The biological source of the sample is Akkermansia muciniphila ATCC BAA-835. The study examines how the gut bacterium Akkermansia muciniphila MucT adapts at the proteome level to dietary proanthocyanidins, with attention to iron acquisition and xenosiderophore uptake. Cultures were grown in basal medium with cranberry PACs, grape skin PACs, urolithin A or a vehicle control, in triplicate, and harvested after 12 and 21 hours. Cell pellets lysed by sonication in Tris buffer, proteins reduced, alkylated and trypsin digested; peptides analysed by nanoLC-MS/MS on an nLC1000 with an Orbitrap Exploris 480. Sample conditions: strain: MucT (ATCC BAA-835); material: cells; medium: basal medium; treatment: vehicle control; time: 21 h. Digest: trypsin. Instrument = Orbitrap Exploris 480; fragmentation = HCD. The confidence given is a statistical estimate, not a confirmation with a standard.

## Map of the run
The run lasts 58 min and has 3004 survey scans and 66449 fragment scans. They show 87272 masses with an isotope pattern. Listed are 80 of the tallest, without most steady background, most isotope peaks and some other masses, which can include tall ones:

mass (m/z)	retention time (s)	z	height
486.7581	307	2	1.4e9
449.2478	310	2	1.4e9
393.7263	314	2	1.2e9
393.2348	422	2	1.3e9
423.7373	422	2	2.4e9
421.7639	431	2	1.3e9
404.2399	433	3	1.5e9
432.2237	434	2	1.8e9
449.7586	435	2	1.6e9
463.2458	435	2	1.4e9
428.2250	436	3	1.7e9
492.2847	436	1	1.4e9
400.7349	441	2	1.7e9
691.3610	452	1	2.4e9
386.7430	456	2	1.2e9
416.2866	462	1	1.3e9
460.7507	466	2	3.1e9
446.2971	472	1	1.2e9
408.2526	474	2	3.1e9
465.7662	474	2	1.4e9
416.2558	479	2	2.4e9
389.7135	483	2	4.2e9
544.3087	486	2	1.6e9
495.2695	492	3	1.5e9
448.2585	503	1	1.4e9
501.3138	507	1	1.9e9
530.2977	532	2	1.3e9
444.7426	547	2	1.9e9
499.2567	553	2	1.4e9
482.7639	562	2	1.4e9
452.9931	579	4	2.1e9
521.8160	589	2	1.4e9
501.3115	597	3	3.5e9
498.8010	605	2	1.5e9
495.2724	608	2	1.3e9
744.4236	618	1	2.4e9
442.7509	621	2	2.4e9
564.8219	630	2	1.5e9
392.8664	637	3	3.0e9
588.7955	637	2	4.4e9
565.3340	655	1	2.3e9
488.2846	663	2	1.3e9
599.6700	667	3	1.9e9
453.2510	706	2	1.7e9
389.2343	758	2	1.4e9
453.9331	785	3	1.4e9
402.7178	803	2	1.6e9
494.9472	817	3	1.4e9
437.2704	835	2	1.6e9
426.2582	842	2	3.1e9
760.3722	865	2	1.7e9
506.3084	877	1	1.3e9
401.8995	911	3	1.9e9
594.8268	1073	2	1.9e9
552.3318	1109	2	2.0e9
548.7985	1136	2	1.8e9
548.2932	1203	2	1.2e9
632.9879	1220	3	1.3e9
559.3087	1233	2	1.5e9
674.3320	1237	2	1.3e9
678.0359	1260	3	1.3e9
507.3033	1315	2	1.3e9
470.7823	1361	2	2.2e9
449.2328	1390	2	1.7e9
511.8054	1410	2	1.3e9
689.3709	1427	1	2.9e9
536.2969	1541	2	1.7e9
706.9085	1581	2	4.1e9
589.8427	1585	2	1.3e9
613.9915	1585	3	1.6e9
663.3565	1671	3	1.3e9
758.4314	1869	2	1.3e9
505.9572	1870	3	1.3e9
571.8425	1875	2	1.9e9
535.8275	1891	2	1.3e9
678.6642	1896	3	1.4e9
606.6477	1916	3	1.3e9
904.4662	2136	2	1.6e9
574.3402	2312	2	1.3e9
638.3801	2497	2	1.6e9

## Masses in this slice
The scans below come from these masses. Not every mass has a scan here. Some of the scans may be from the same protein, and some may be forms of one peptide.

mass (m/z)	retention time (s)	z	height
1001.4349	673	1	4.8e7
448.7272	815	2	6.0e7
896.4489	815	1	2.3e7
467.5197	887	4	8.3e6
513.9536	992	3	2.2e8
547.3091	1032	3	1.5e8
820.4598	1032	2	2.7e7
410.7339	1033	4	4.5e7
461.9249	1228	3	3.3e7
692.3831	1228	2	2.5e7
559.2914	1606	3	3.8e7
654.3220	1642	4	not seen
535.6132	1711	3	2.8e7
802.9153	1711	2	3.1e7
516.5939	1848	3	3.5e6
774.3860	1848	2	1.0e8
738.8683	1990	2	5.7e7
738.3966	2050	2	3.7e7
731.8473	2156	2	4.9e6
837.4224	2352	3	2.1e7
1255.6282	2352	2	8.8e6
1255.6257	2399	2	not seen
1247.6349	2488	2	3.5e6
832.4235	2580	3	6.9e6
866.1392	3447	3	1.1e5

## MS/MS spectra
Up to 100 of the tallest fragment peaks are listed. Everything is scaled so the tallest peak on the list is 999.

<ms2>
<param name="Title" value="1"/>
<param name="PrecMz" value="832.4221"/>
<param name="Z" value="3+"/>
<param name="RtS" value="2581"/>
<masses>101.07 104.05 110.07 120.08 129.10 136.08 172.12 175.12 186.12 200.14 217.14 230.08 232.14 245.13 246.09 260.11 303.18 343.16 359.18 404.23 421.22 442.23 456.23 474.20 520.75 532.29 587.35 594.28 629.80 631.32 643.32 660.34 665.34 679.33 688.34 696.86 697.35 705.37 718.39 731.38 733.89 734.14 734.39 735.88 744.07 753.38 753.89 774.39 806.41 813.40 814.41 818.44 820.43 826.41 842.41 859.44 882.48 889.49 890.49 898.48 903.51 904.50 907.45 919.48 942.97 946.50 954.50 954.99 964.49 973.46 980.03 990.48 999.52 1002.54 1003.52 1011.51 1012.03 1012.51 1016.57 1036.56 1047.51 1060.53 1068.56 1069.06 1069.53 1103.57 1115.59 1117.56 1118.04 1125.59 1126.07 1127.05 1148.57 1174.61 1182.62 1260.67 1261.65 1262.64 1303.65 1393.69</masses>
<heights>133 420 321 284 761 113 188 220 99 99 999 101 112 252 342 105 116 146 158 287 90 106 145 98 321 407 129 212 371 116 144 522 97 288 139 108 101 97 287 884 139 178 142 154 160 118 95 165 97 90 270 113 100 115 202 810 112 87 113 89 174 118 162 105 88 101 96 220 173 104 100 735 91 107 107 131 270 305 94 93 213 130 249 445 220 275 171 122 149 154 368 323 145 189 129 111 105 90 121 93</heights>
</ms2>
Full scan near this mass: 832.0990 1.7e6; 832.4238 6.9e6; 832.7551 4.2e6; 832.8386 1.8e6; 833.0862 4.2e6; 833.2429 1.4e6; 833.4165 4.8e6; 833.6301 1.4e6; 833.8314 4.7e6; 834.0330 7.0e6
Match: MLNN[Deamidated]LTTKFQEALMQAQQTAGR
Confidence: fairly confident
Other possibilities: MLN[Deamidated]NLTTKFQEALMQAQQTAGR (doubtful)
Source protein: Chaperone protein ClpB (clpB, B2UQD4)
Ion assignments for the leading candidate:
| m/z | ion |
|---|---|
| 217.14 | a2 |
| 731.38 | y7 |
| 859.44 | y8 |
| 990.48 | y9 |
| 660.34 | y6 |
| 1069.06 | y19 2+ |
| 104.05 | imm. M |
| 532.29 | y5 |
| 1126.07 | y20 2+ |
| 404.23 | y4 |
| 120.08 | imm. F |
| 1103.57 | y10 |
| 245.13 | b2 |
| 175.12 | y1 |
| 954.99 | y17 2+ |
| 1047.51 | b9-NH3 |
| 842.41 | y8-NH3 |
| 1174.61 | y11 |
| 359.18 | b3 |
| 343.16 | int LNN[Deamidated] |
| 643.32 | y6-NH3 |
| 688.34 | b6 |
| 101.07 | imm. Q |
| 1011.51 | y18 2+ |
| 1060.53 | y19-NH3 2+ |
| 1182.62 | y21 2+ |
| 1117.56 | y20-NH3 2+ |
| 1303.65 | y12 |
| 753.38 | b13 2+ |
| 303.18 | y3 |
| 826.41 | precursor-H2O 3+ |
| 232.14 | y2 |
| 696.86 | b12 2+ |
| 1002.54 | y18-H2O 2+ |
| 442.23 | int QEAL |
| 260.11 | int MQ |
| 973.46 | y9-NH3 |
| 230.08 | int NN[Deamidated] |
| 474.20 | b4 |
| 421.22 | y8-H2O 2+ |

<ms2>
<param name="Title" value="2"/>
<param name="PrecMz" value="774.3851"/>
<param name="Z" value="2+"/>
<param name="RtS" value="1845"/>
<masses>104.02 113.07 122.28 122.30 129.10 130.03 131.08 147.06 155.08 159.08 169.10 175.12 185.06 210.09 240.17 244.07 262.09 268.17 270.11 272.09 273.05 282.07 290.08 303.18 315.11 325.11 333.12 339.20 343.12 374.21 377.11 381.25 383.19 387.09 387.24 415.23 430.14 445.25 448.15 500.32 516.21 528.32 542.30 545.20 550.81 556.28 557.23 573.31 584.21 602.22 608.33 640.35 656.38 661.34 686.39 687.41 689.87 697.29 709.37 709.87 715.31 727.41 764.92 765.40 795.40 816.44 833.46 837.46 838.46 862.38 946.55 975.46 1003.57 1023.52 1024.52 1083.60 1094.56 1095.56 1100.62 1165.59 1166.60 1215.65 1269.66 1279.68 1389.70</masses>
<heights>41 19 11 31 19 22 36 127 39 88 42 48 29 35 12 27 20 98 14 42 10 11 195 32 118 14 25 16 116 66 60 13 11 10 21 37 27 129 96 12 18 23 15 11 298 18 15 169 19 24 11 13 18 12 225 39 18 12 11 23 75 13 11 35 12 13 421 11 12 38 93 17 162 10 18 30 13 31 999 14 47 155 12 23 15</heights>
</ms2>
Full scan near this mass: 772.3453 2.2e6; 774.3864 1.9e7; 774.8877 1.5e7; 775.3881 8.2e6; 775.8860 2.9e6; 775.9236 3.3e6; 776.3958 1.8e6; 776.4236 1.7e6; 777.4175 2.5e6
Match: ASC[Propionamide]DPGLFLQAAQR
Confidence: fairly confident
Source protein: Chaperone protein ClpB (clpB, B2UQD4)
Ion assignments:
| m/z | ion |
|---|---|
| 1100.62 | y10 |
| 833.46 | y7 |
| 550.81 | y10 2+ |
| 686.39 | y6 |
| 290.08 | int C[Propionamide]D |
| 573.31 | y5 |
| 1003.57 | y9 |
| 1215.65 | y11 |
| 445.25 | y4 |
| 315.11 | b3-H2O |
| 268.17 | int PGL |
| 448.15 | b4 |
| 946.55 | y8 |
| 159.08 | b2 |
| 715.31 | b7 |
| 374.21 | y3 |
| 377.11 | int SC[Propionamide]D |
| 175.12 | y1 |
| 155.08 | int PG |
| 862.38 | b8 |
| 415.23 | int PGLF |
| 131.08 | a2 |
| 303.18 | y2 |
| 1083.60 | y10-NH3 |
| 430.14 | b4-H2O |
| 244.07 | int SC[Propionamide]-H2O |
| 333.12 | b3 |
| 602.22 | b6 |
| 528.32 | int PGLFL |
| 262.09 | int SC[Propionamide] |
| 656.38 | int PGLFLQ |
| 556.28 | y5-NH3 |
| 975.46 | b9 |
| 1389.70 | y12 |
| 542.30 | y10-NH3 2+ |
| 270.11 | int DPG |
| 816.44 | y7-NH3 |
| 697.29 | b7-H2O |
| 383.19 | int DPGL |
| 608.33 | y11 2+ |
| 545.20 | b5 |

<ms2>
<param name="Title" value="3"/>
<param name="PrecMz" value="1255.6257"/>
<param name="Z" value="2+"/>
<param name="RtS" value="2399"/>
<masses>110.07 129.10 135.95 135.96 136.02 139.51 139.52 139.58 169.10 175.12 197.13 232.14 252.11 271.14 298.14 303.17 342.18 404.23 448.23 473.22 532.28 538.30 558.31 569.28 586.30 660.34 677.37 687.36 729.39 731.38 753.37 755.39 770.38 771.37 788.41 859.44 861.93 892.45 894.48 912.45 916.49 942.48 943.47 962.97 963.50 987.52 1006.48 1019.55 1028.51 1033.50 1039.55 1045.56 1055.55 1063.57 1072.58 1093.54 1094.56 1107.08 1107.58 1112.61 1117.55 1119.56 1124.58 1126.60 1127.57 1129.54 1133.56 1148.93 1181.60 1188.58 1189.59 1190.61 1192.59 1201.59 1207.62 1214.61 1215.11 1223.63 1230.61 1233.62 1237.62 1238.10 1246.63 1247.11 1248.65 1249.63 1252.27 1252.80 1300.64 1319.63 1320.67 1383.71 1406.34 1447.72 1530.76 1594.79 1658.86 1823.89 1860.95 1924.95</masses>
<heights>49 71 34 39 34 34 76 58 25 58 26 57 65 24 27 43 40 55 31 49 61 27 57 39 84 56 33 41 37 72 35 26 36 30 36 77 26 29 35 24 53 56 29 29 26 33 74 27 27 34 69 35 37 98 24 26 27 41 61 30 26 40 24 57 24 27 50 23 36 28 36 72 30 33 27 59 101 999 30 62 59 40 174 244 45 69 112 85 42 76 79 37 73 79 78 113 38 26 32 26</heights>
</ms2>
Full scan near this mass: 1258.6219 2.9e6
Relative to scan 1, the neutral mass is about 14.99 Da heavier. Shared peaks include that scan's y1, y2, y3, y4, y5, y6, y7 and y8. Moved by the same mass, divided by the ion's charge: that scan's y20 2+ to 1133.56.
Match: MLNNLTTKFQEALM[Oxidation]QAQQTAGR
Confidence: confident
Source protein: Chaperone protein ClpB (clpB, B2UQD4)
Ion assignments:
| m/z | ion |
|---|---|
| 1223.63 | precursor-CH4SO 2+ |
| 1247.11 | precursor-NH3 2+ |
| 1246.63 | precursor-H2O 2+ |
| 1594.79 | y14 |
| 1063.57 | b9 |
| 586.30 | b5 |
| 1320.67 | b11 |
| 1447.72 | y13 |
| 1530.76 | y14-CH4SO |
| 859.44 | y8 |
| 1319.63 | y12 |
| 1006.48 | y9 |
| 1190.61 | y11 |
| 731.38 | y7 |
| 532.28 | y5 |
| 175.12 | y1 |
| 558.31 | a5 |
| 1126.60 | y11-CH4SO |
| 232.14 | y2 |
| 660.34 | y6 |
| 404.23 | y4 |
| 916.49 | b8 |
| 1133.56 | y20 2+ |
| 473.22 | b4 |
| 303.17 | y3 |
| 687.36 | b6 |
| 342.18 | int LNN |
| 1119.56 | y10 |
| 569.28 | b5-NH3 |
| 1658.86 | y15-CH4SO |
| 1055.55 | y10-CH4SO |
| 1383.71 | y13-CH4SO |
| 770.38 | b7-H2O |
| 1181.60 | y21-NH3 2+ |
| 788.41 | b7 |
| 1045.56 | b9-H2O |
| 1860.95 | y17-CH4SO |
| 771.37 | b7-NH3 |
| 962.97 | y17 2+ |
| 1924.95 | y17 |
| 1823.89 | y16 |
| 861.93 | y15 2+ |
| 912.45 | y16 2+ |
| 1124.58 | y20-H2O 2+ |

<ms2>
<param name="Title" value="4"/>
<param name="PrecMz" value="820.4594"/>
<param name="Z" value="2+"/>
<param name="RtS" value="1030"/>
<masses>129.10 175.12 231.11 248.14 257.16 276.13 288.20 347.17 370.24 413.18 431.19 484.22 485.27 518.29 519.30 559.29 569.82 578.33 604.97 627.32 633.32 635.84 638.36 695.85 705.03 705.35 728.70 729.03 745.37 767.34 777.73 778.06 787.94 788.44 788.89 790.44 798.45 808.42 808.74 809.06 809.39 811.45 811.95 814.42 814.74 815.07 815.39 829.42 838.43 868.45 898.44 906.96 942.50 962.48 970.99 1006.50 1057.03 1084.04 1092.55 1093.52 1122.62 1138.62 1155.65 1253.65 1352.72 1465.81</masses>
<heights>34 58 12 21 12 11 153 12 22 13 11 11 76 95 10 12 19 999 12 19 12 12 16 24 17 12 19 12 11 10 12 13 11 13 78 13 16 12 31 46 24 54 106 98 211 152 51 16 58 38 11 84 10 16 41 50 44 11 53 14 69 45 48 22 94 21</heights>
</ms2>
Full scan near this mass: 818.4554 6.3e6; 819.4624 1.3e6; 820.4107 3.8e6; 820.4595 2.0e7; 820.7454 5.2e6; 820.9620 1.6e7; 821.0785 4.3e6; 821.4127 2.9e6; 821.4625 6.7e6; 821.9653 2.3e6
Match: AGKIDPVIGRDTEIR
Confidence: confident
Source protein: Chaperone protein ClpB (clpB, B2UQD4)
Ion assignments:
| m/z | ion |
|---|---|
| 578.33 | y10 2+ |
| 288.20 | y2 |
| 811.95 | precursor-NH3 2+ |
| 518.29 | y4 |
| 1352.72 | b13 |
| 485.27 | b5 |
| 1122.62 | b11 |
| 175.12 | y1 |
| 811.45 | precursor-H2O 2+ |
| 1155.65 | y10 |
| 1138.62 | y10-NH3 |
| 370.24 | b4 |
| 1253.65 | y11-NH3 |
| 1465.81 | b14 |
| 569.82 | y10-NH3 2+ |
| 638.36 | int PVIGRD |
| 829.42 | y7-NH3 |
| 257.16 | b3 |
| 635.84 | y11 2+ |
| 633.32 | y5 |
| 942.50 | y8-NH3 |

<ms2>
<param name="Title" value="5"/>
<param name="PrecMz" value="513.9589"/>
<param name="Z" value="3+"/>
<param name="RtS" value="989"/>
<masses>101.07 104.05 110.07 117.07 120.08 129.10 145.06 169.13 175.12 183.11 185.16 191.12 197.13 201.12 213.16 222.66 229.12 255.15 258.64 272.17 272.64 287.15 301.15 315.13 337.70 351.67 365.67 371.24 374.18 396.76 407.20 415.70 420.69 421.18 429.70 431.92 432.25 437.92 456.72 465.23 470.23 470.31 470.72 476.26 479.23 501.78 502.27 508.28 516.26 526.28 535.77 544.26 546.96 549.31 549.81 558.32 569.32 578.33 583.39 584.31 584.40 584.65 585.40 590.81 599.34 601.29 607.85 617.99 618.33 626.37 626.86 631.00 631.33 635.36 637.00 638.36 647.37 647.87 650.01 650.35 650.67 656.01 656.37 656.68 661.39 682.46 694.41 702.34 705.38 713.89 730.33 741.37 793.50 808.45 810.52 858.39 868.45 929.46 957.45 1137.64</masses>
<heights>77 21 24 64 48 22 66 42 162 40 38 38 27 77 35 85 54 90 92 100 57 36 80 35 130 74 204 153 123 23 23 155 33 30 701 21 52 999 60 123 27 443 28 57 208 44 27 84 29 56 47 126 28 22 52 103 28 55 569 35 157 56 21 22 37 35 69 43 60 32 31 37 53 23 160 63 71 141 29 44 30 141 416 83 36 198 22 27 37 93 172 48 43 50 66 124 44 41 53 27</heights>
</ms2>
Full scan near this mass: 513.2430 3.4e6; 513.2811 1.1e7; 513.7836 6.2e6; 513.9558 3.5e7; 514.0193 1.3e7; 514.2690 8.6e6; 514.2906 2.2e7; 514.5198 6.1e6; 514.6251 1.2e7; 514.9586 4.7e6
Match: IDPVIGRDTEIRR
Confidence: confident
Source protein: Chaperone protein ClpB (clpB, B2UQD4)
Ion assignments:
| m/z | ion |
|---|---|
| 437.92 | y11 3+ |
| 656.37 | y11 2+ |
| 175.12 | y1 |
| 647.87 | y11-NH3 2+ |
| 337.70 | y5 2+ |
| 558.32 | y9 2+ |
| 713.89 | y12 2+ |
| 222.66 | y3 2+ |
| 201.12 | a2 |
| 647.37 | y11-H2O 2+ |
| 607.85 | y10 2+ |
| 476.26 | y12 3+ |
| 229.12 | b2 |
| 549.81 | y9-NH3 2+ |
| 501.78 | y8 2+ |
| 705.38 | y12-NH3 2+ |
| 549.31 | y9-H2O 2+ |
Probable co-eluting peptide: SRYHGEQVLVVPR (3+), giving y2 272.17, y3 371.24, y4 470.31, b4 544.26, y5 583.39, b5 601.29, y6 682.46, b6 730.33, y7 810.52, b7 858.39, b8 957.45

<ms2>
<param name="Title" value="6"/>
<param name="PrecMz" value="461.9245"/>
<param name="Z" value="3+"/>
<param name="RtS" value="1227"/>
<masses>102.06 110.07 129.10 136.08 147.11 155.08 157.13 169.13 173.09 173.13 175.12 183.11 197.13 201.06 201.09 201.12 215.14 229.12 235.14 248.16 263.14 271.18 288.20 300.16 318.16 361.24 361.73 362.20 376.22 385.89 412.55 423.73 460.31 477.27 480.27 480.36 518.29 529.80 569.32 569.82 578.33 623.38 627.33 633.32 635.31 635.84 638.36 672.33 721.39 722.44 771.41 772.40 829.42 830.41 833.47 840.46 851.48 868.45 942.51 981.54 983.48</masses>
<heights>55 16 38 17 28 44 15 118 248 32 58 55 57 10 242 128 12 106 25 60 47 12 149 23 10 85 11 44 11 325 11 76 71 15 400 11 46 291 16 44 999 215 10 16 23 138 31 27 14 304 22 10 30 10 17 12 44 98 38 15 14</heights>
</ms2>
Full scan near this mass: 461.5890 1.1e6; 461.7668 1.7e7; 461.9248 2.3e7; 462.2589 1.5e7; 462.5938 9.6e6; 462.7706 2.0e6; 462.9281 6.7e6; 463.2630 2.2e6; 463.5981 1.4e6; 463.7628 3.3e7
Relative to scan 5, the neutral mass is about 156.10 Da lighter. The peaks in common include scan 5's b2 and y1. Shifted by that mass, divided by the ion's charge: that scan's y8 2+ to 423.73 (y7 2+ here), y9 2+ to 480.27 (y8 2+ here), y10 2+ to 529.80 (y9 2+ here), y11 2+ to 578.33 (y10 2+ here), y11 3+ to 385.89 (y10 3+ here).
Match: IDPVIGRDTEIR
Confidence: confident
Source protein: Chaperone protein ClpB (clpB, B2UQD4)
Ion assignments:
| m/z | ion |
|---|---|
| 578.33 | y10 2+ |
| 480.27 | y8 2+ |
| 385.89 | y10 3+ |
| 529.80 | y9 2+ |
| 288.20 | y2 |
| 635.84 | y11 2+ |
| 201.12 | a2 |
| 169.13 | int PV-CO |
| 229.12 | b2 |
| 423.73 | y7 2+ |
| 175.12 | y1 |
| 197.13 | int PV |
| 102.06 | imm. E |
| 518.29 | y4 |
| 569.82 | y10-NH3 2+ |
| 942.51 | y8-NH3 |
| 638.36 | int PVIGRD |
| 829.42 | y7-NH3 |
| 771.41 | y6-H2O |
| 633.32 | y5 |
| 569.32 | y10-H2O 2+ |
| 271.18 | y2-NH3 |
| 772.40 | y6-NH3 |
| 627.33 | y11-NH3 2+ |
Probable co-eluting peptide: AEVYVLTK (2+), giving y1 147.11, b2 201.09, y2 248.16, b3 300.16, y3 361.24, y4 460.31, y5 623.38, y6 722.44

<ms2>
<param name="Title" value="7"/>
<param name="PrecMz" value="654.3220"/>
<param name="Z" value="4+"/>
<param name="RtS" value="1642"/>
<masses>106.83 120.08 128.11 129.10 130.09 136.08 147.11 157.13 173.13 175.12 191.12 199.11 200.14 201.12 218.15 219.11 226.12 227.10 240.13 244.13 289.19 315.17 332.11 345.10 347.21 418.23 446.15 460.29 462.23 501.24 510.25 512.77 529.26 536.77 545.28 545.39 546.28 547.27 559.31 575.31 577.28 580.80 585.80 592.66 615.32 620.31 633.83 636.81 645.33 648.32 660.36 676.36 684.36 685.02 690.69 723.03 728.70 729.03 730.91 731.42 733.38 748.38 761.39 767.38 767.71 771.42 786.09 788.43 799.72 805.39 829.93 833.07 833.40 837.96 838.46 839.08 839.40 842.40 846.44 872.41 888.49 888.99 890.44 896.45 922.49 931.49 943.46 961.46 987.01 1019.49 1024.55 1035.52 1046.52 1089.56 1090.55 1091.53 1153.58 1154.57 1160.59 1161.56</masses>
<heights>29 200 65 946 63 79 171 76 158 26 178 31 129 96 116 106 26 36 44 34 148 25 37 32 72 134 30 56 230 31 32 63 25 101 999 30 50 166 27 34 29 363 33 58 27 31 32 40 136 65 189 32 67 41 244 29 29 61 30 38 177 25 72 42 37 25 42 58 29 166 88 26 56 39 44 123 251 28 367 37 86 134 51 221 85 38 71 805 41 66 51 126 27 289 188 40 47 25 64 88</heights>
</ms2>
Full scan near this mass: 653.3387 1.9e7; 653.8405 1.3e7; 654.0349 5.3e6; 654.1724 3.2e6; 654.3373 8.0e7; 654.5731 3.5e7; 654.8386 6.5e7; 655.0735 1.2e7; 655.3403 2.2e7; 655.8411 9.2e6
Match: VTDDNPEGKYQTLEKYGTDLTAR
Confidence: confident
Source protein: Chaperone protein ClpB (clpB, B2UQD4)
Ion assignments:
| m/z | ion |
|---|---|
| 690.69 | y18 3+ |
| 896.45 | y8 |
| 733.38 | y7 |
| 805.39 | y21 3+ |
| 173.13 | a2 |
| 1035.52 | y18 2+ |
| 839.08 | y22 3+ |
| 201.12 | b2 |
| 829.93 | y14 2+ |
| 922.49 | y16 2+ |
| 136.08 | imm. Y |
| 347.21 | y3 |
| 684.36 | y12 2+ |
| 512.77 | y9 2+ |
| 729.03 | y19 3+ iso1 |
| 460.29 | y4 |
| 1024.55 | y9 |
| 1153.58 | y10 |
| 987.01 | y17 2+ |
| 332.11 | int TDD |
| 575.31 | y5 |
| 345.10 | int DDN |
| 633.83 | y11 2+ |
| 676.36 | y6 |
| 446.15 | int TDDN |
| 577.28 | y10 2+ |
| 728.70 | y19 3+ |
| 615.32 | y16 3+ |
| 175.12 | y1 |
| 748.38 | y13 2+ |
Probable co-eluting peptide: FAKDWLEEAAK (2+), giving y1 147.11, y2 218.15, b2 219.11, y3 289.19, y4 418.23, b4 462.23, y5 547.27, y6 660.36, y7 846.44, b7 890.44, y8 961.46, y9 1089.56, y10 1160.59, b10 1161.56

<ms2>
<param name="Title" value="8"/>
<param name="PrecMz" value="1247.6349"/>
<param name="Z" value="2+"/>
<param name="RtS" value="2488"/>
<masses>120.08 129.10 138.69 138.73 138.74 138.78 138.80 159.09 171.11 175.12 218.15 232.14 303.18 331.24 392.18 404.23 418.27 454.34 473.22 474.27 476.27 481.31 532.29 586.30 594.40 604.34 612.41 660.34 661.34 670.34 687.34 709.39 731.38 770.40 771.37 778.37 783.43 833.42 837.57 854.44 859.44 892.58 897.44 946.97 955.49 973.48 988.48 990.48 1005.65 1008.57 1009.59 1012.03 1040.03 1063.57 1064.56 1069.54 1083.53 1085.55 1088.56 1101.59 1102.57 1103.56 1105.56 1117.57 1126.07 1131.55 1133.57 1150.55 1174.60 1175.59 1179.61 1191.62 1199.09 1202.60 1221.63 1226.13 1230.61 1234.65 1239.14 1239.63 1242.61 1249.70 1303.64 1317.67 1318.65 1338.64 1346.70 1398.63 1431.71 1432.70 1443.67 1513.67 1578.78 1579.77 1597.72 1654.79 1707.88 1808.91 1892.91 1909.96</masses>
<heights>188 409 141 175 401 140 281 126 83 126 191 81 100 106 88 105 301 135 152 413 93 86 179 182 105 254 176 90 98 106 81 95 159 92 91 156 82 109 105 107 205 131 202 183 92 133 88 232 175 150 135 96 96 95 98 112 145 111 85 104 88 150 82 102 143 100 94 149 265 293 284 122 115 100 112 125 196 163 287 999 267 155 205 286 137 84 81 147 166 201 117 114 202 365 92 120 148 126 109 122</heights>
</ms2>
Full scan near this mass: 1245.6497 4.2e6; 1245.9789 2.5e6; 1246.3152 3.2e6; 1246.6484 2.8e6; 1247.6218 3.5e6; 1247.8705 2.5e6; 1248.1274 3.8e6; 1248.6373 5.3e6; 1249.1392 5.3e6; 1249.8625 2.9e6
Compared with scan 1, this peptide measures about 0.99 Da lighter. Shared peaks include scan 1's y5, y6, y7, y8, y9, y10, y11 and y12. Shifted by that mass: scan 1's b4 to 473.22, b6 to 687.34.
Match: MLNNLTTKFQEALMQAQQTAGR
Confidence: confident
Source protein: Chaperone protein ClpB (clpB, B2UQD4)
Ion assignments:
| m/z | ion |
|---|---|
| 1579.77 | y14 iso1 |
| 1239.14 | precursor-NH3 2+ |
| 1174.60 | y11 |
| 990.48 | y9 |
| 859.44 | y8 |
| 1303.64 | y12 |
| 1578.78 | y14 |
| 1432.70 | y13 iso1 |
| 120.08 | imm. F |
| 586.30 | b5 |
| 532.29 | y5 |
| 1431.71 | y13 |
| 731.38 | y7 |
| 473.22 | b4 |
| 1103.56 | y10 |
| 973.48 | b17-NH3 2+ |
| 175.12 | y1 |
| 1191.62 | b10 |
| 1085.55 | y10-H2O |
| 404.23 | y4 |
| 303.18 | y3 |
| 1063.57 | b9 |
| 770.40 | b7-H2O |
| 771.37 | b7-NH3 |
| 660.34 | y6 |
| 232.14 | y2 |
| 687.34 | b6 |

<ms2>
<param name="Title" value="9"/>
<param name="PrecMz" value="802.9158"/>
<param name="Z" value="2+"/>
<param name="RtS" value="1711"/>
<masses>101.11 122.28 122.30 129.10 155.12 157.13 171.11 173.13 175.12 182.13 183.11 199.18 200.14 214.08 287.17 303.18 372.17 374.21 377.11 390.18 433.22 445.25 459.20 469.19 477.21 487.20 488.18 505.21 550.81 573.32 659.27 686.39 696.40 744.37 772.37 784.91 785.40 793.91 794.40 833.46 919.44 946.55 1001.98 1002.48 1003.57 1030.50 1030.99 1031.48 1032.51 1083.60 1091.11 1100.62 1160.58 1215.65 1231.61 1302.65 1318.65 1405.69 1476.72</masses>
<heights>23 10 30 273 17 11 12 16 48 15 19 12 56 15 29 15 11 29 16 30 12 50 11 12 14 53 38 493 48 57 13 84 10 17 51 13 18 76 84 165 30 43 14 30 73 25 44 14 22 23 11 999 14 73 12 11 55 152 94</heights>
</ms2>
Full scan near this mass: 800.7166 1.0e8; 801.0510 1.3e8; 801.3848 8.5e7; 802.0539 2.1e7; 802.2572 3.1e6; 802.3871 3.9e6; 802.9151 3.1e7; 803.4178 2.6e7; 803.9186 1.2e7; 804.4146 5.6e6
Compared with scan 2, the neutral mass is about 57.06 Da heavier. The peaks in common include that scan's y5, y6, y7, y8, y9, y10, y10 2+ and y11. Shifted by that mass: scan 2's b3 to 390.18 (b4 here), b4 to 505.21 (b5 here), b7 to 772.37 (b8 here), b8 to 919.44 (b9 here), b9 to 1032.51 (b10 here).
Match: KASCDPGLFLQAAQR
Confidence: confident
Source protein: Chaperone protein ClpB (clpB, B2UQD4)
Ion assignments:
| m/z | ion |
|---|---|
| 1100.62 | y10 |
| 505.21 | b5 |
| 833.46 | y7 |
| 1405.69 | y13 |
| 1476.72 | y14 |
| 686.39 | y6 |
| 794.40 | precursor-NH3 2+ |
| 793.91 | precursor-H2O 2+ |
| 1215.65 | y11 |
| 1003.57 | y9 |
| 573.32 | y5 |
| 200.14 | b2 |
| 1318.65 | y12 |
| 487.20 | b5-H2O |
| 772.37 | b8 |
| 445.25 | y4 |
| 175.12 | y1 |
| 550.81 | y10 2+ |
| 946.55 | y8 |
| 488.18 | b5-NH3 |
| 390.18 | b4 |
| 919.44 | b9 |
| 374.21 | y3 |
| 287.17 | b3 |
| 101.11 | a1 |
| 1083.60 | y10-NH3 |
| 1032.51 | b10 |
| 183.11 | b2-NH3 |
| 744.37 | a8 |
| 377.11 | int ASCD |
| 182.13 | b2-H2O |
| 303.18 | y2 |
| 1160.58 | b11 |
| 477.21 | a5 |
| 1231.61 | b12 |
| 171.11 | int GL |
| 372.17 | b4-H2O |
| 1302.65 | b13 |

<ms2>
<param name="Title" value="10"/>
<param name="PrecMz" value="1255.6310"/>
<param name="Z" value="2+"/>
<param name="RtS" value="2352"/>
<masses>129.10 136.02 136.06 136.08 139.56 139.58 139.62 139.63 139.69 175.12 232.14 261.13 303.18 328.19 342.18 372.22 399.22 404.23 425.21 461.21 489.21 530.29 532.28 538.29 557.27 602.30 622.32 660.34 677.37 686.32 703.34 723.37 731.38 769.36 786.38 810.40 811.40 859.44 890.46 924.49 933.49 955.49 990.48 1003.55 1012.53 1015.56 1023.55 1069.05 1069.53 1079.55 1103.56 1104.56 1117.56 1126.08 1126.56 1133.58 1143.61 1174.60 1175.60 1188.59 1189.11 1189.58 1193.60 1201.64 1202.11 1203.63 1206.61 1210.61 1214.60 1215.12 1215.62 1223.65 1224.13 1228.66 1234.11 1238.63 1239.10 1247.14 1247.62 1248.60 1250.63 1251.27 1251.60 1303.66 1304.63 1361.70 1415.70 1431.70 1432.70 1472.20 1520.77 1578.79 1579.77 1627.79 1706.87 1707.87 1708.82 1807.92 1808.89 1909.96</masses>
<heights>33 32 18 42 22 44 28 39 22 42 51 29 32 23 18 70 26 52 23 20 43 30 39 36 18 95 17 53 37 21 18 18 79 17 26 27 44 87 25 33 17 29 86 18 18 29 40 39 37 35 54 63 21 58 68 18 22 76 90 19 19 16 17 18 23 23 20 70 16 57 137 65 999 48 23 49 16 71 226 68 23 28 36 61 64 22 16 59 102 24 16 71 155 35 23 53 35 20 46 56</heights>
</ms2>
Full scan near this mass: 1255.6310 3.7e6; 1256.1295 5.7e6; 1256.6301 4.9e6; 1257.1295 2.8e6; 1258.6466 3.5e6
The same precursor as scan 3. A modification may sit on another residue here, which would move the fragments between the two sites. The peaks in common include that scan's y1, y2, y3, y4, y5, y6, y7 and y8.
Match: M[Oxidation]LNNLTTKFQEALMQAQQTAGR
Confidence: confident
Source protein: Chaperone protein ClpB (clpB, B2UQD4)
Ion assignments:
| m/z | ion |
|---|---|
| 1432.70 | y13 iso1 |
| 602.30 | b5 |
| 1175.60 | y11 iso1 |
| 859.44 | y8 |
| 990.48 | y9 |
| 731.38 | y7 |
| 1174.60 | y11 |
| 1104.56 | y10 iso1 |
| 1431.70 | y13 |
| 1103.56 | y10 |
| 660.34 | y6 |
| 404.23 | y4 |
| 232.14 | y2 |
| 489.21 | b4 |
| 175.12 | y1 |
| 532.28 | y5 |
| 538.29 | b5-CH4SO |
| 1079.55 | b9 |
| 303.18 | y3 |
| 261.13 | b2 |
| 1015.56 | b9-CH4SO |
| 786.38 | b7-H2O |
| 425.21 | b4-CH4SO |
| 1706.87 | y15 |
| 1143.61 | b10-CH4SO |
| 686.32 | b6-NH3 |
| 1807.92 | y16 |
| 461.21 | a4 |
| 703.34 | b6 |
| 342.18 | int LNN |
| 1520.77 | b13 |

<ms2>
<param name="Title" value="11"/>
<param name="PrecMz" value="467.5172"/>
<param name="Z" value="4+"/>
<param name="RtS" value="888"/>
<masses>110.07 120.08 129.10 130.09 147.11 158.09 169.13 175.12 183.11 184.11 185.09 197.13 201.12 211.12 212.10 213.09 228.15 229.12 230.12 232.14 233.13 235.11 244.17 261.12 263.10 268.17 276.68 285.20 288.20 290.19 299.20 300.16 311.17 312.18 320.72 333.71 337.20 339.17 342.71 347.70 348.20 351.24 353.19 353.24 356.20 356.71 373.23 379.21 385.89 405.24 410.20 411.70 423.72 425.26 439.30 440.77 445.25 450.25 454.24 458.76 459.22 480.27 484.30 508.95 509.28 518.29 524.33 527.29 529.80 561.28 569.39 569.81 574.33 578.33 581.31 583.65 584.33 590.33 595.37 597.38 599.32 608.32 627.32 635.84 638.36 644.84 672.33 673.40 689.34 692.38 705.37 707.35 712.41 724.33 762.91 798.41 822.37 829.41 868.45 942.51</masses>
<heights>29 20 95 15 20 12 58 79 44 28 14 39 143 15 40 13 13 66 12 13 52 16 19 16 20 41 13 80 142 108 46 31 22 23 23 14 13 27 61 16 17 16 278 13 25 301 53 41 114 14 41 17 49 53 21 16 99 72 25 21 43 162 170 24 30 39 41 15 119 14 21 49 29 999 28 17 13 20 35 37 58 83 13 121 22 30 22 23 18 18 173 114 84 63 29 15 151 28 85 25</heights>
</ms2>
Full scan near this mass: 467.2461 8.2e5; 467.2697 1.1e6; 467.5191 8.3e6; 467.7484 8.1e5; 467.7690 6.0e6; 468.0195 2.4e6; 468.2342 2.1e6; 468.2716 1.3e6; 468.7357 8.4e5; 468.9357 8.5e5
Against scan 4, the neutral mass is about 227.14 Da heavier. The peaks in common include that scan's y1, y2, y4, y10 2+ and y11 2+. Moved by the same mass: scan 4's b3 to 484.30 (b5 here), b4 to 597.38 (b6 here), b5 to 712.41 (b7 here).
Match: ARAGKIDPVIGRDTEIR
Confidence: confident
Source protein: Chaperone protein ClpB (clpB, B2UQD4)
Ion assignments:
| m/z | ion |
|---|---|
| 578.33 | y10 2+ |
| 356.71 | b7 2+ |
| 484.30 | b5 |
| 480.27 | y8 2+ |
| 201.12 | int ID-CO |
| 288.20 | y2 |
| 635.84 | y11 2+ |
| 529.80 | y9 2+ |
| 385.89 | y10 3+ |
| 290.19 | b6-H2O 2+ |
| 712.41 | b7 |
| 175.12 | y1 |
| 229.12 | int ID |
| 169.13 | int PV-CO |
| 423.72 | y7 2+ |
| 569.81 | y10-NH3 2+ |
| 299.20 | b6 2+ |
| 518.29 | y4 |
| 197.13 | int PV |
| 597.38 | b6 |
| 829.41 | y7-NH3 |
| 356.20 | b4 |
| 942.51 | y8-NH3 |
| 638.36 | int PVIGRD |
| 569.39 | a6 |
| 692.38 | y12 2+ |
| 348.20 | b7-NH3 2+ |
| 347.70 | b7-H2O 2+ |
| 527.29 | b15 3+ |
| 211.12 | b2-NH3 |
| 405.24 | b8 2+ |
| 185.09 | int DP-CO |
| 213.09 | int DP |
| 228.15 | b2 |
| 158.09 | y1-NH3 |

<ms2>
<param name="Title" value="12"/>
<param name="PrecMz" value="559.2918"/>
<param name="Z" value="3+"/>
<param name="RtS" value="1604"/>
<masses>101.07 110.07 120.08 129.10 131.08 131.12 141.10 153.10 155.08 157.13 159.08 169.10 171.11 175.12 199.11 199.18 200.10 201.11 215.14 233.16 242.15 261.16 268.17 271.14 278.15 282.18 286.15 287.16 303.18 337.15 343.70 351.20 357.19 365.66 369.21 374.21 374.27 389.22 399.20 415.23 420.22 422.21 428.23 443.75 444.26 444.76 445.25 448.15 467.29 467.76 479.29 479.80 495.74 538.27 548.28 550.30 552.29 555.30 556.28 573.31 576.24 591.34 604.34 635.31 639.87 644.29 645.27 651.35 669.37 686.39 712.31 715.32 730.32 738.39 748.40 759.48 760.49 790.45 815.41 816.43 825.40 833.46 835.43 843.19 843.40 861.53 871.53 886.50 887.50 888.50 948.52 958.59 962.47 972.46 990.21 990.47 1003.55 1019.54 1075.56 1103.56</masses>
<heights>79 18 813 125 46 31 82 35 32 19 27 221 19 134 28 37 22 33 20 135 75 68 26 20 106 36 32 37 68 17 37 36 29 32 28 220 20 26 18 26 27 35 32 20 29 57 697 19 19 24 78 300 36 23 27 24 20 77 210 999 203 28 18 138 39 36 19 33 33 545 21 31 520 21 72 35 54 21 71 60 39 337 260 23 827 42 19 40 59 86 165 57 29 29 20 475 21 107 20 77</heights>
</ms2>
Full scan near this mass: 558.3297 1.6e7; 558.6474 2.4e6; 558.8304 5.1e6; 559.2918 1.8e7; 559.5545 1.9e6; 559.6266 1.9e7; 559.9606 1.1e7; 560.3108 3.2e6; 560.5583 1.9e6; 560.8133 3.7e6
Compared with scan 9, the neutral mass is about 71.04 Da heavier. The peaks in common include that scan's y1, y2, y3, y4, y5, y6 and y7. Shifted by that mass: scan 9's b5 to 576.24, b8 to 843.40, b9 to 990.47, b10 to 1103.56.
Match: KASC[Propionamide]DPGLFLQAAQR
Confidence: leaning
Source protein: Chaperone protein ClpB (clpB, B2UQD4), if the peptide is right
Ion assignments:
| m/z | ion |
|---|---|
| 573.31 | y5 |
| 843.40 | b8 |
| 120.08 | imm. F |
| 445.25 | y4 |
| 686.39 | y6 |
| 730.32 | b7 |
| 990.47 | b9 |
| 833.46 | y7 |
| 374.21 | y3 |
| 556.28 | y5-NH3 |
| 576.24 | b5 |
| 233.16 | int LF-CO |
| 175.12 | y1 |
| 101.07 | imm. Q |
| 1103.56 | b10 |
| 242.15 | int LQ |
| 815.41 | a8 |
| 261.16 | int LF |
| 303.18 | y2 |
| 816.43 | y7-NH3 |
| 131.08 | int AS-CO |
| 825.40 | b8-H2O |
| 343.70 | y6 2+ |
| 287.16 | y5 2+ |
| 495.74 | b9 2+ |
| 422.21 | b8 2+ |
| 669.37 | y6-NH3 |
| 365.66 | b7 2+ |
| 286.15 | y2-NH3 |
| 155.08 | int PG |
| 428.23 | y4-NH3 |
| 357.19 | y3-NH3 |
| 972.46 | b9-H2O |
| 962.47 | a9 |
| 159.08 | int AS |
| 415.23 | int PGLF |
| 389.22 | int FLQ |
| 268.17 | int PGL |
| 200.10 | int QA |
| 712.31 | b7-H2O |
| 552.29 | b10 2+ |
| 271.14 | int QAA |
| 1075.56 | a10 |
| 171.11 | int GL |
| 448.15 | int ASC[Propionamide]D |
| 399.20 | int QAAQ |
| 337.15 | b6 2+ |

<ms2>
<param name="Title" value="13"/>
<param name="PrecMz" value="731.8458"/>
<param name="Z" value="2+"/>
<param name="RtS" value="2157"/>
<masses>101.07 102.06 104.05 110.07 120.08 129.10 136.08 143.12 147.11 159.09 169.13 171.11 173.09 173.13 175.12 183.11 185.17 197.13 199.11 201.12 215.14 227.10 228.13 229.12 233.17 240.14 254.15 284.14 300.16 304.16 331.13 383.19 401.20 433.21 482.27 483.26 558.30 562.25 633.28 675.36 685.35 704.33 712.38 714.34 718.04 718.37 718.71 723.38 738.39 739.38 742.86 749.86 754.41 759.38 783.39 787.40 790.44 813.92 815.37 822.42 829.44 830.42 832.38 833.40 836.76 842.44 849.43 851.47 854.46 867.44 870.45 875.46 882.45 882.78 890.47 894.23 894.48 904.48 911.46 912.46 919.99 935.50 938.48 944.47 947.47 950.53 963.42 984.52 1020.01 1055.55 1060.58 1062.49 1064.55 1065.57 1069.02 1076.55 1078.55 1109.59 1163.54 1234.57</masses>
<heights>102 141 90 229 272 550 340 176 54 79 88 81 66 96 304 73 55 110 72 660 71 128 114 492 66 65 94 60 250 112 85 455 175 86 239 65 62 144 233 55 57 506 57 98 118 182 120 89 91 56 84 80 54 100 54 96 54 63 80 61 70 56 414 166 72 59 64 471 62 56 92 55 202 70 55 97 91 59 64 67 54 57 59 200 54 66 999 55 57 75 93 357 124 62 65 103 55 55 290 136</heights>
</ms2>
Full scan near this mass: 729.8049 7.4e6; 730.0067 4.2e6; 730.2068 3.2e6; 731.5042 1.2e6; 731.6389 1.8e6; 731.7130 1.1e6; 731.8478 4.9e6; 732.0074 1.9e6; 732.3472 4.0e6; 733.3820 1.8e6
Match: DLATVMQAAEEER
Confidence: confident
Source protein: Chaperone protein ClpB (clpB, B2UQD4)
Ion assignments:
| m/z | ion |
|---|---|
| 963.42 | y8 |
| 201.12 | a2 |
| 704.33 | y6 |
| 229.12 | b2 |
| 383.19 | b4-H2O |
| 832.38 | y7 |
| 1062.49 | y9 |
| 175.12 | y1 |
| 1163.54 | y10 |
| 300.16 | b3 |
| 482.27 | b5-H2O |
| 633.28 | y5 |
| 401.20 | b4 |
| 562.25 | y4 |
| 102.06 | imm. E |
| 1234.57 | y11 |
| 304.16 | y2 |
| 101.07 | imm. Q |
| 104.05 | imm. M |
| 433.21 | y3 |
| 173.09 | int AT |

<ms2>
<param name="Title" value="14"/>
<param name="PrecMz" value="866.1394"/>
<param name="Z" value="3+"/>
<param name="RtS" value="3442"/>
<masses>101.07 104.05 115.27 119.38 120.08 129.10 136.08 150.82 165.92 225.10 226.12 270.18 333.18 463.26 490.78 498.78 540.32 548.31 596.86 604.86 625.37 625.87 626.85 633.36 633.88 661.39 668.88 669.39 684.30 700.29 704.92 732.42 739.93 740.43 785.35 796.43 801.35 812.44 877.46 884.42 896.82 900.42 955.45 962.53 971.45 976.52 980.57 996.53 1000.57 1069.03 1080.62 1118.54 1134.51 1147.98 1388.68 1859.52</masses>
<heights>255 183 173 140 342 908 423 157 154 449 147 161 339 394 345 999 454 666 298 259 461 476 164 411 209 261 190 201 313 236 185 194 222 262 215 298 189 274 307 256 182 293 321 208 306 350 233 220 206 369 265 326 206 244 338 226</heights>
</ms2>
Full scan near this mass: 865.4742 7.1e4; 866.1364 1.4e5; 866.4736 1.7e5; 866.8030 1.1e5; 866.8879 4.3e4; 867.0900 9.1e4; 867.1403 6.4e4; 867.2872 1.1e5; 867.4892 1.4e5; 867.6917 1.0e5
Match: no confident match

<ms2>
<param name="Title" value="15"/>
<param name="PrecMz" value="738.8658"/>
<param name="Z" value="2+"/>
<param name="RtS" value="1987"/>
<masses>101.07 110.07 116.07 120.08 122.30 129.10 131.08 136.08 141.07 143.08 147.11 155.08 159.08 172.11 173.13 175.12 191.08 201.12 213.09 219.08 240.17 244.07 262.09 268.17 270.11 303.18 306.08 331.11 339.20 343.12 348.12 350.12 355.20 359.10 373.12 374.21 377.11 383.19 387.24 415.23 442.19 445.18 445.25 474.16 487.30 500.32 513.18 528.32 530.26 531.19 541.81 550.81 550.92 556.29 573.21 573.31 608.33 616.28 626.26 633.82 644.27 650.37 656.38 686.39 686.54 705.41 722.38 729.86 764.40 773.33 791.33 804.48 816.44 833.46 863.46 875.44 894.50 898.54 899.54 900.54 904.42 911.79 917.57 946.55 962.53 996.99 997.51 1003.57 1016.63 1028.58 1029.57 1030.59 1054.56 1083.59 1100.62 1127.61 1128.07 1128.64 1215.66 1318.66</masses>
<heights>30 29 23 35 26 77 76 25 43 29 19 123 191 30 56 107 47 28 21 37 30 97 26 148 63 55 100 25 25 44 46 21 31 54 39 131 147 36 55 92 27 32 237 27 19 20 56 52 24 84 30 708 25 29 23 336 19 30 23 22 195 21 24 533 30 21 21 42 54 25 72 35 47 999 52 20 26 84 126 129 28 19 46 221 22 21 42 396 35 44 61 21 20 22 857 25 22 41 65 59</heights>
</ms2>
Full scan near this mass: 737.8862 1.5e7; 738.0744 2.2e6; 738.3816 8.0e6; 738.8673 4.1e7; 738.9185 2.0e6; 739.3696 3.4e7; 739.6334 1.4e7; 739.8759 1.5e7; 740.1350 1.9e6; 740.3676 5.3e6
Relative to scan 2, this peptide measures about 71.04 Da lighter. The peaks in common include scan 2's y6, y7, y8, y9, y10, y10 2+, y11 and y11 2+. Moved by the same mass: that scan's b3 to 262.09, b4 to 377.11, b5 to 474.16, b6 to 531.19, b7 to 644.27.
Match: ASCDPGLFLQAAQR
Confidence: confident
Source protein: Chaperone protein ClpB (clpB, B2UQD4)
Ion assignments:
| m/z | ion |
|---|---|
| 833.46 | y7 |
| 1100.62 | y10 |
| 550.81 | y10 2+ |
| 686.39 | y6 |
| 1003.57 | y9 |
| 573.31 | y5 |
| 445.25 | y4 |
| 946.55 | y8 |
| 644.27 | b7 |
| 159.08 | b2 |
| 268.17 | int PGL |
| 377.11 | b4 |
| 374.21 | y3 |
| 155.08 | int PG |
| 175.12 | y1 |
| 306.08 | int SCD |
| 244.07 | b3-H2O |
| 415.23 | int PGLF |
| 531.19 | b6 |
| 131.08 | a2 |
| 791.33 | b8 |
| 1215.66 | y11 |
| 270.11 | int DPG |
| 1318.66 | y12 |
| 513.18 | b6-H2O |
| 303.18 | y2 |
| 359.10 | b4-H2O |
| 528.32 | int PGLFL |
| 816.44 | y7-NH3 |
| 141.07 | b2-H2O |
| 729.86 | precursor-H2O 2+ |
| 373.12 | int CDPG |
| 383.19 | int DPGL |
| 120.08 | imm. F |
| 101.07 | imm. Q |
| 616.28 | a7 |
| 143.08 | int AA |
| 556.29 | y5-NH3 |
| 904.42 | b9 |
| 474.16 | b5 |
| 262.09 | b3 |
| 773.33 | b8-H2O |
| 656.38 | int PGLFLQ |
| 626.26 | b7-H2O |
| 1083.59 | y10-NH3 |
| 213.09 | int DP |
| 608.33 | y11 2+ |
Probable co-eluting peptide: SGDTVVLVTVVSATK (2+), giving y1 147.11, y7 705.41, y8 804.48, y9 917.57, y10 1016.63

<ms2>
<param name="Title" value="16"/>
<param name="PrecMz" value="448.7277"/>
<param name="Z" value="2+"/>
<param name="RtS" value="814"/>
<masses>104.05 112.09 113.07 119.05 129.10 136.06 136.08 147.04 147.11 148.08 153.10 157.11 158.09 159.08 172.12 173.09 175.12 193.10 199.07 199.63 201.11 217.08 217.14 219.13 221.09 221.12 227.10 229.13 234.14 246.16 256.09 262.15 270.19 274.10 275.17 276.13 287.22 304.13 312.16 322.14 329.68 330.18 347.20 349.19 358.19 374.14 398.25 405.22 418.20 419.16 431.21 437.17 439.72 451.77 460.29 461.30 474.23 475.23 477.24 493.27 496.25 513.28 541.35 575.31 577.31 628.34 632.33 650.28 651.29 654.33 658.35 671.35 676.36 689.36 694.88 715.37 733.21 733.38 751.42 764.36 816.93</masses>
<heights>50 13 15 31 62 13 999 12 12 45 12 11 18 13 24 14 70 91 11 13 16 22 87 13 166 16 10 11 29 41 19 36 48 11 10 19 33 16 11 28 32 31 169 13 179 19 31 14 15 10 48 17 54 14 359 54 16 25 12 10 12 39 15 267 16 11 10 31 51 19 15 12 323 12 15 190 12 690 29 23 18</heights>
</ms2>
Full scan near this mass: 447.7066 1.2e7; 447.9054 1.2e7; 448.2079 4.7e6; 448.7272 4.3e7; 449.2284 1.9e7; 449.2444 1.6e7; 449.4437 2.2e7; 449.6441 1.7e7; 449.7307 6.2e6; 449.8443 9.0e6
Relative to scan 7, this peptide measures about 1717.82 Da lighter. The peaks in common include scan 7's y1, y3, y4, y5, y6 and y7.
Match: YGTDLTAR
Confidence: confident
Source protein: Chaperone protein ClpB (clpB, B2UQD4)
Ion assignments:
| m/z | ion |
|---|---|
| 136.08 | imm. Y |
| 733.38 | y7 |
| 460.29 | y4 |
| 676.36 | y6 |
| 575.31 | y5 |
| 715.37 | y7-H2O |
| 358.19 | y7-H2O 2+ |
| 347.20 | y3 |
| 221.09 | b2 |
| 193.10 | a2 |
| 175.12 | y1 |
| 439.72 | precursor-H2O 2+ |
| 431.21 | int TDLT |
| 246.16 | y2 |
| 329.68 | y6-H2O 2+ |
| 330.18 | y3-NH3 |
| 322.14 | b3 |
| 217.08 | int TD |
| 256.09 | int GTD-H2O |
| 158.09 | y1-NH3 |
| 437.17 | b4 |
| 304.13 | b3-H2O |
| 658.35 | y6-H2O |
| 173.09 | int TA |
| 159.08 | int GT |
| 112.09 | imm. R-NH3 |
| 199.07 | int TD-H2O |
| 274.10 | int GTD |
| 157.11 | y1-H2O |
| 229.13 | y2-NH3 |
| 419.16 | b4-H2O |

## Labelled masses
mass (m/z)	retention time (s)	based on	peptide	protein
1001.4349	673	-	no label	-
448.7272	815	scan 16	YGTDLTAR	clpB
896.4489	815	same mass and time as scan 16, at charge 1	YGTDLTAR	clpB
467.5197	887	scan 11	ARAGKIDPVIGRDTEIR	clpB
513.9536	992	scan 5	IDPVIGRDTEIRR	clpB
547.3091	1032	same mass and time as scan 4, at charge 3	AGKIDPVIGRDTEIR	clpB
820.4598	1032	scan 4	AGKIDPVIGRDTEIR	clpB
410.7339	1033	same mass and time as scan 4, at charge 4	AGKIDPVIGRDTEIR	clpB
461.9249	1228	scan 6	IDPVIGRDTEIR	clpB
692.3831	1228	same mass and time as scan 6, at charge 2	IDPVIGRDTEIR	clpB
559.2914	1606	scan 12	KASC[Propionamide]DPGLFLQAAQR (uncertain)	clpB, if the peptide is right
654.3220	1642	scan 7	VTDDNPEGKYQTLEKYGTDLTAR	clpB
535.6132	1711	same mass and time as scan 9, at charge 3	KASCDPGLFLQAAQR	clpB
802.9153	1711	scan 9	KASCDPGLFLQAAQR	clpB
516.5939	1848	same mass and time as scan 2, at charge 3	ASC[Propionamide]DPGLFLQAAQR	clpB
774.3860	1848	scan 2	ASC[Propionamide]DPGLFLQAAQR	clpB
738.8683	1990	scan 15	ASCDPGLFLQAAQR	clpB
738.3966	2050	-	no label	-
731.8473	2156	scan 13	DLATVMQAAEEER	clpB
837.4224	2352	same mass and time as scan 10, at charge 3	M[Oxidation]LNNLTTKFQEALMQAQQTAGR	clpB
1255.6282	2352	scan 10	M[Oxidation]LNNLTTKFQEALMQAQQTAGR	clpB
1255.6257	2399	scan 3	MLNNLTTKFQEALM[Oxidation]QAQQTAGR	clpB
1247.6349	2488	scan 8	MLNNLTTKFQEALMQAQQTAGR	clpB
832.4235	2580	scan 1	MLNN[Deamidated]LTTKFQEALMQAQQTAGR (site uncertain)	clpB
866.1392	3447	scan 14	no label	-

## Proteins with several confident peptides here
- Scans 1, 2, 3, 4, 5, 6, 7, 8, 9, 10, 11, 13, 15 and 16: 10 peptides of Chaperone protein ClpB (clpB, B2UQD4). These scans cover residues 1-22, 51-65, 85-97 and 148-188 of its 860 residues. Scan 12 may belong here too.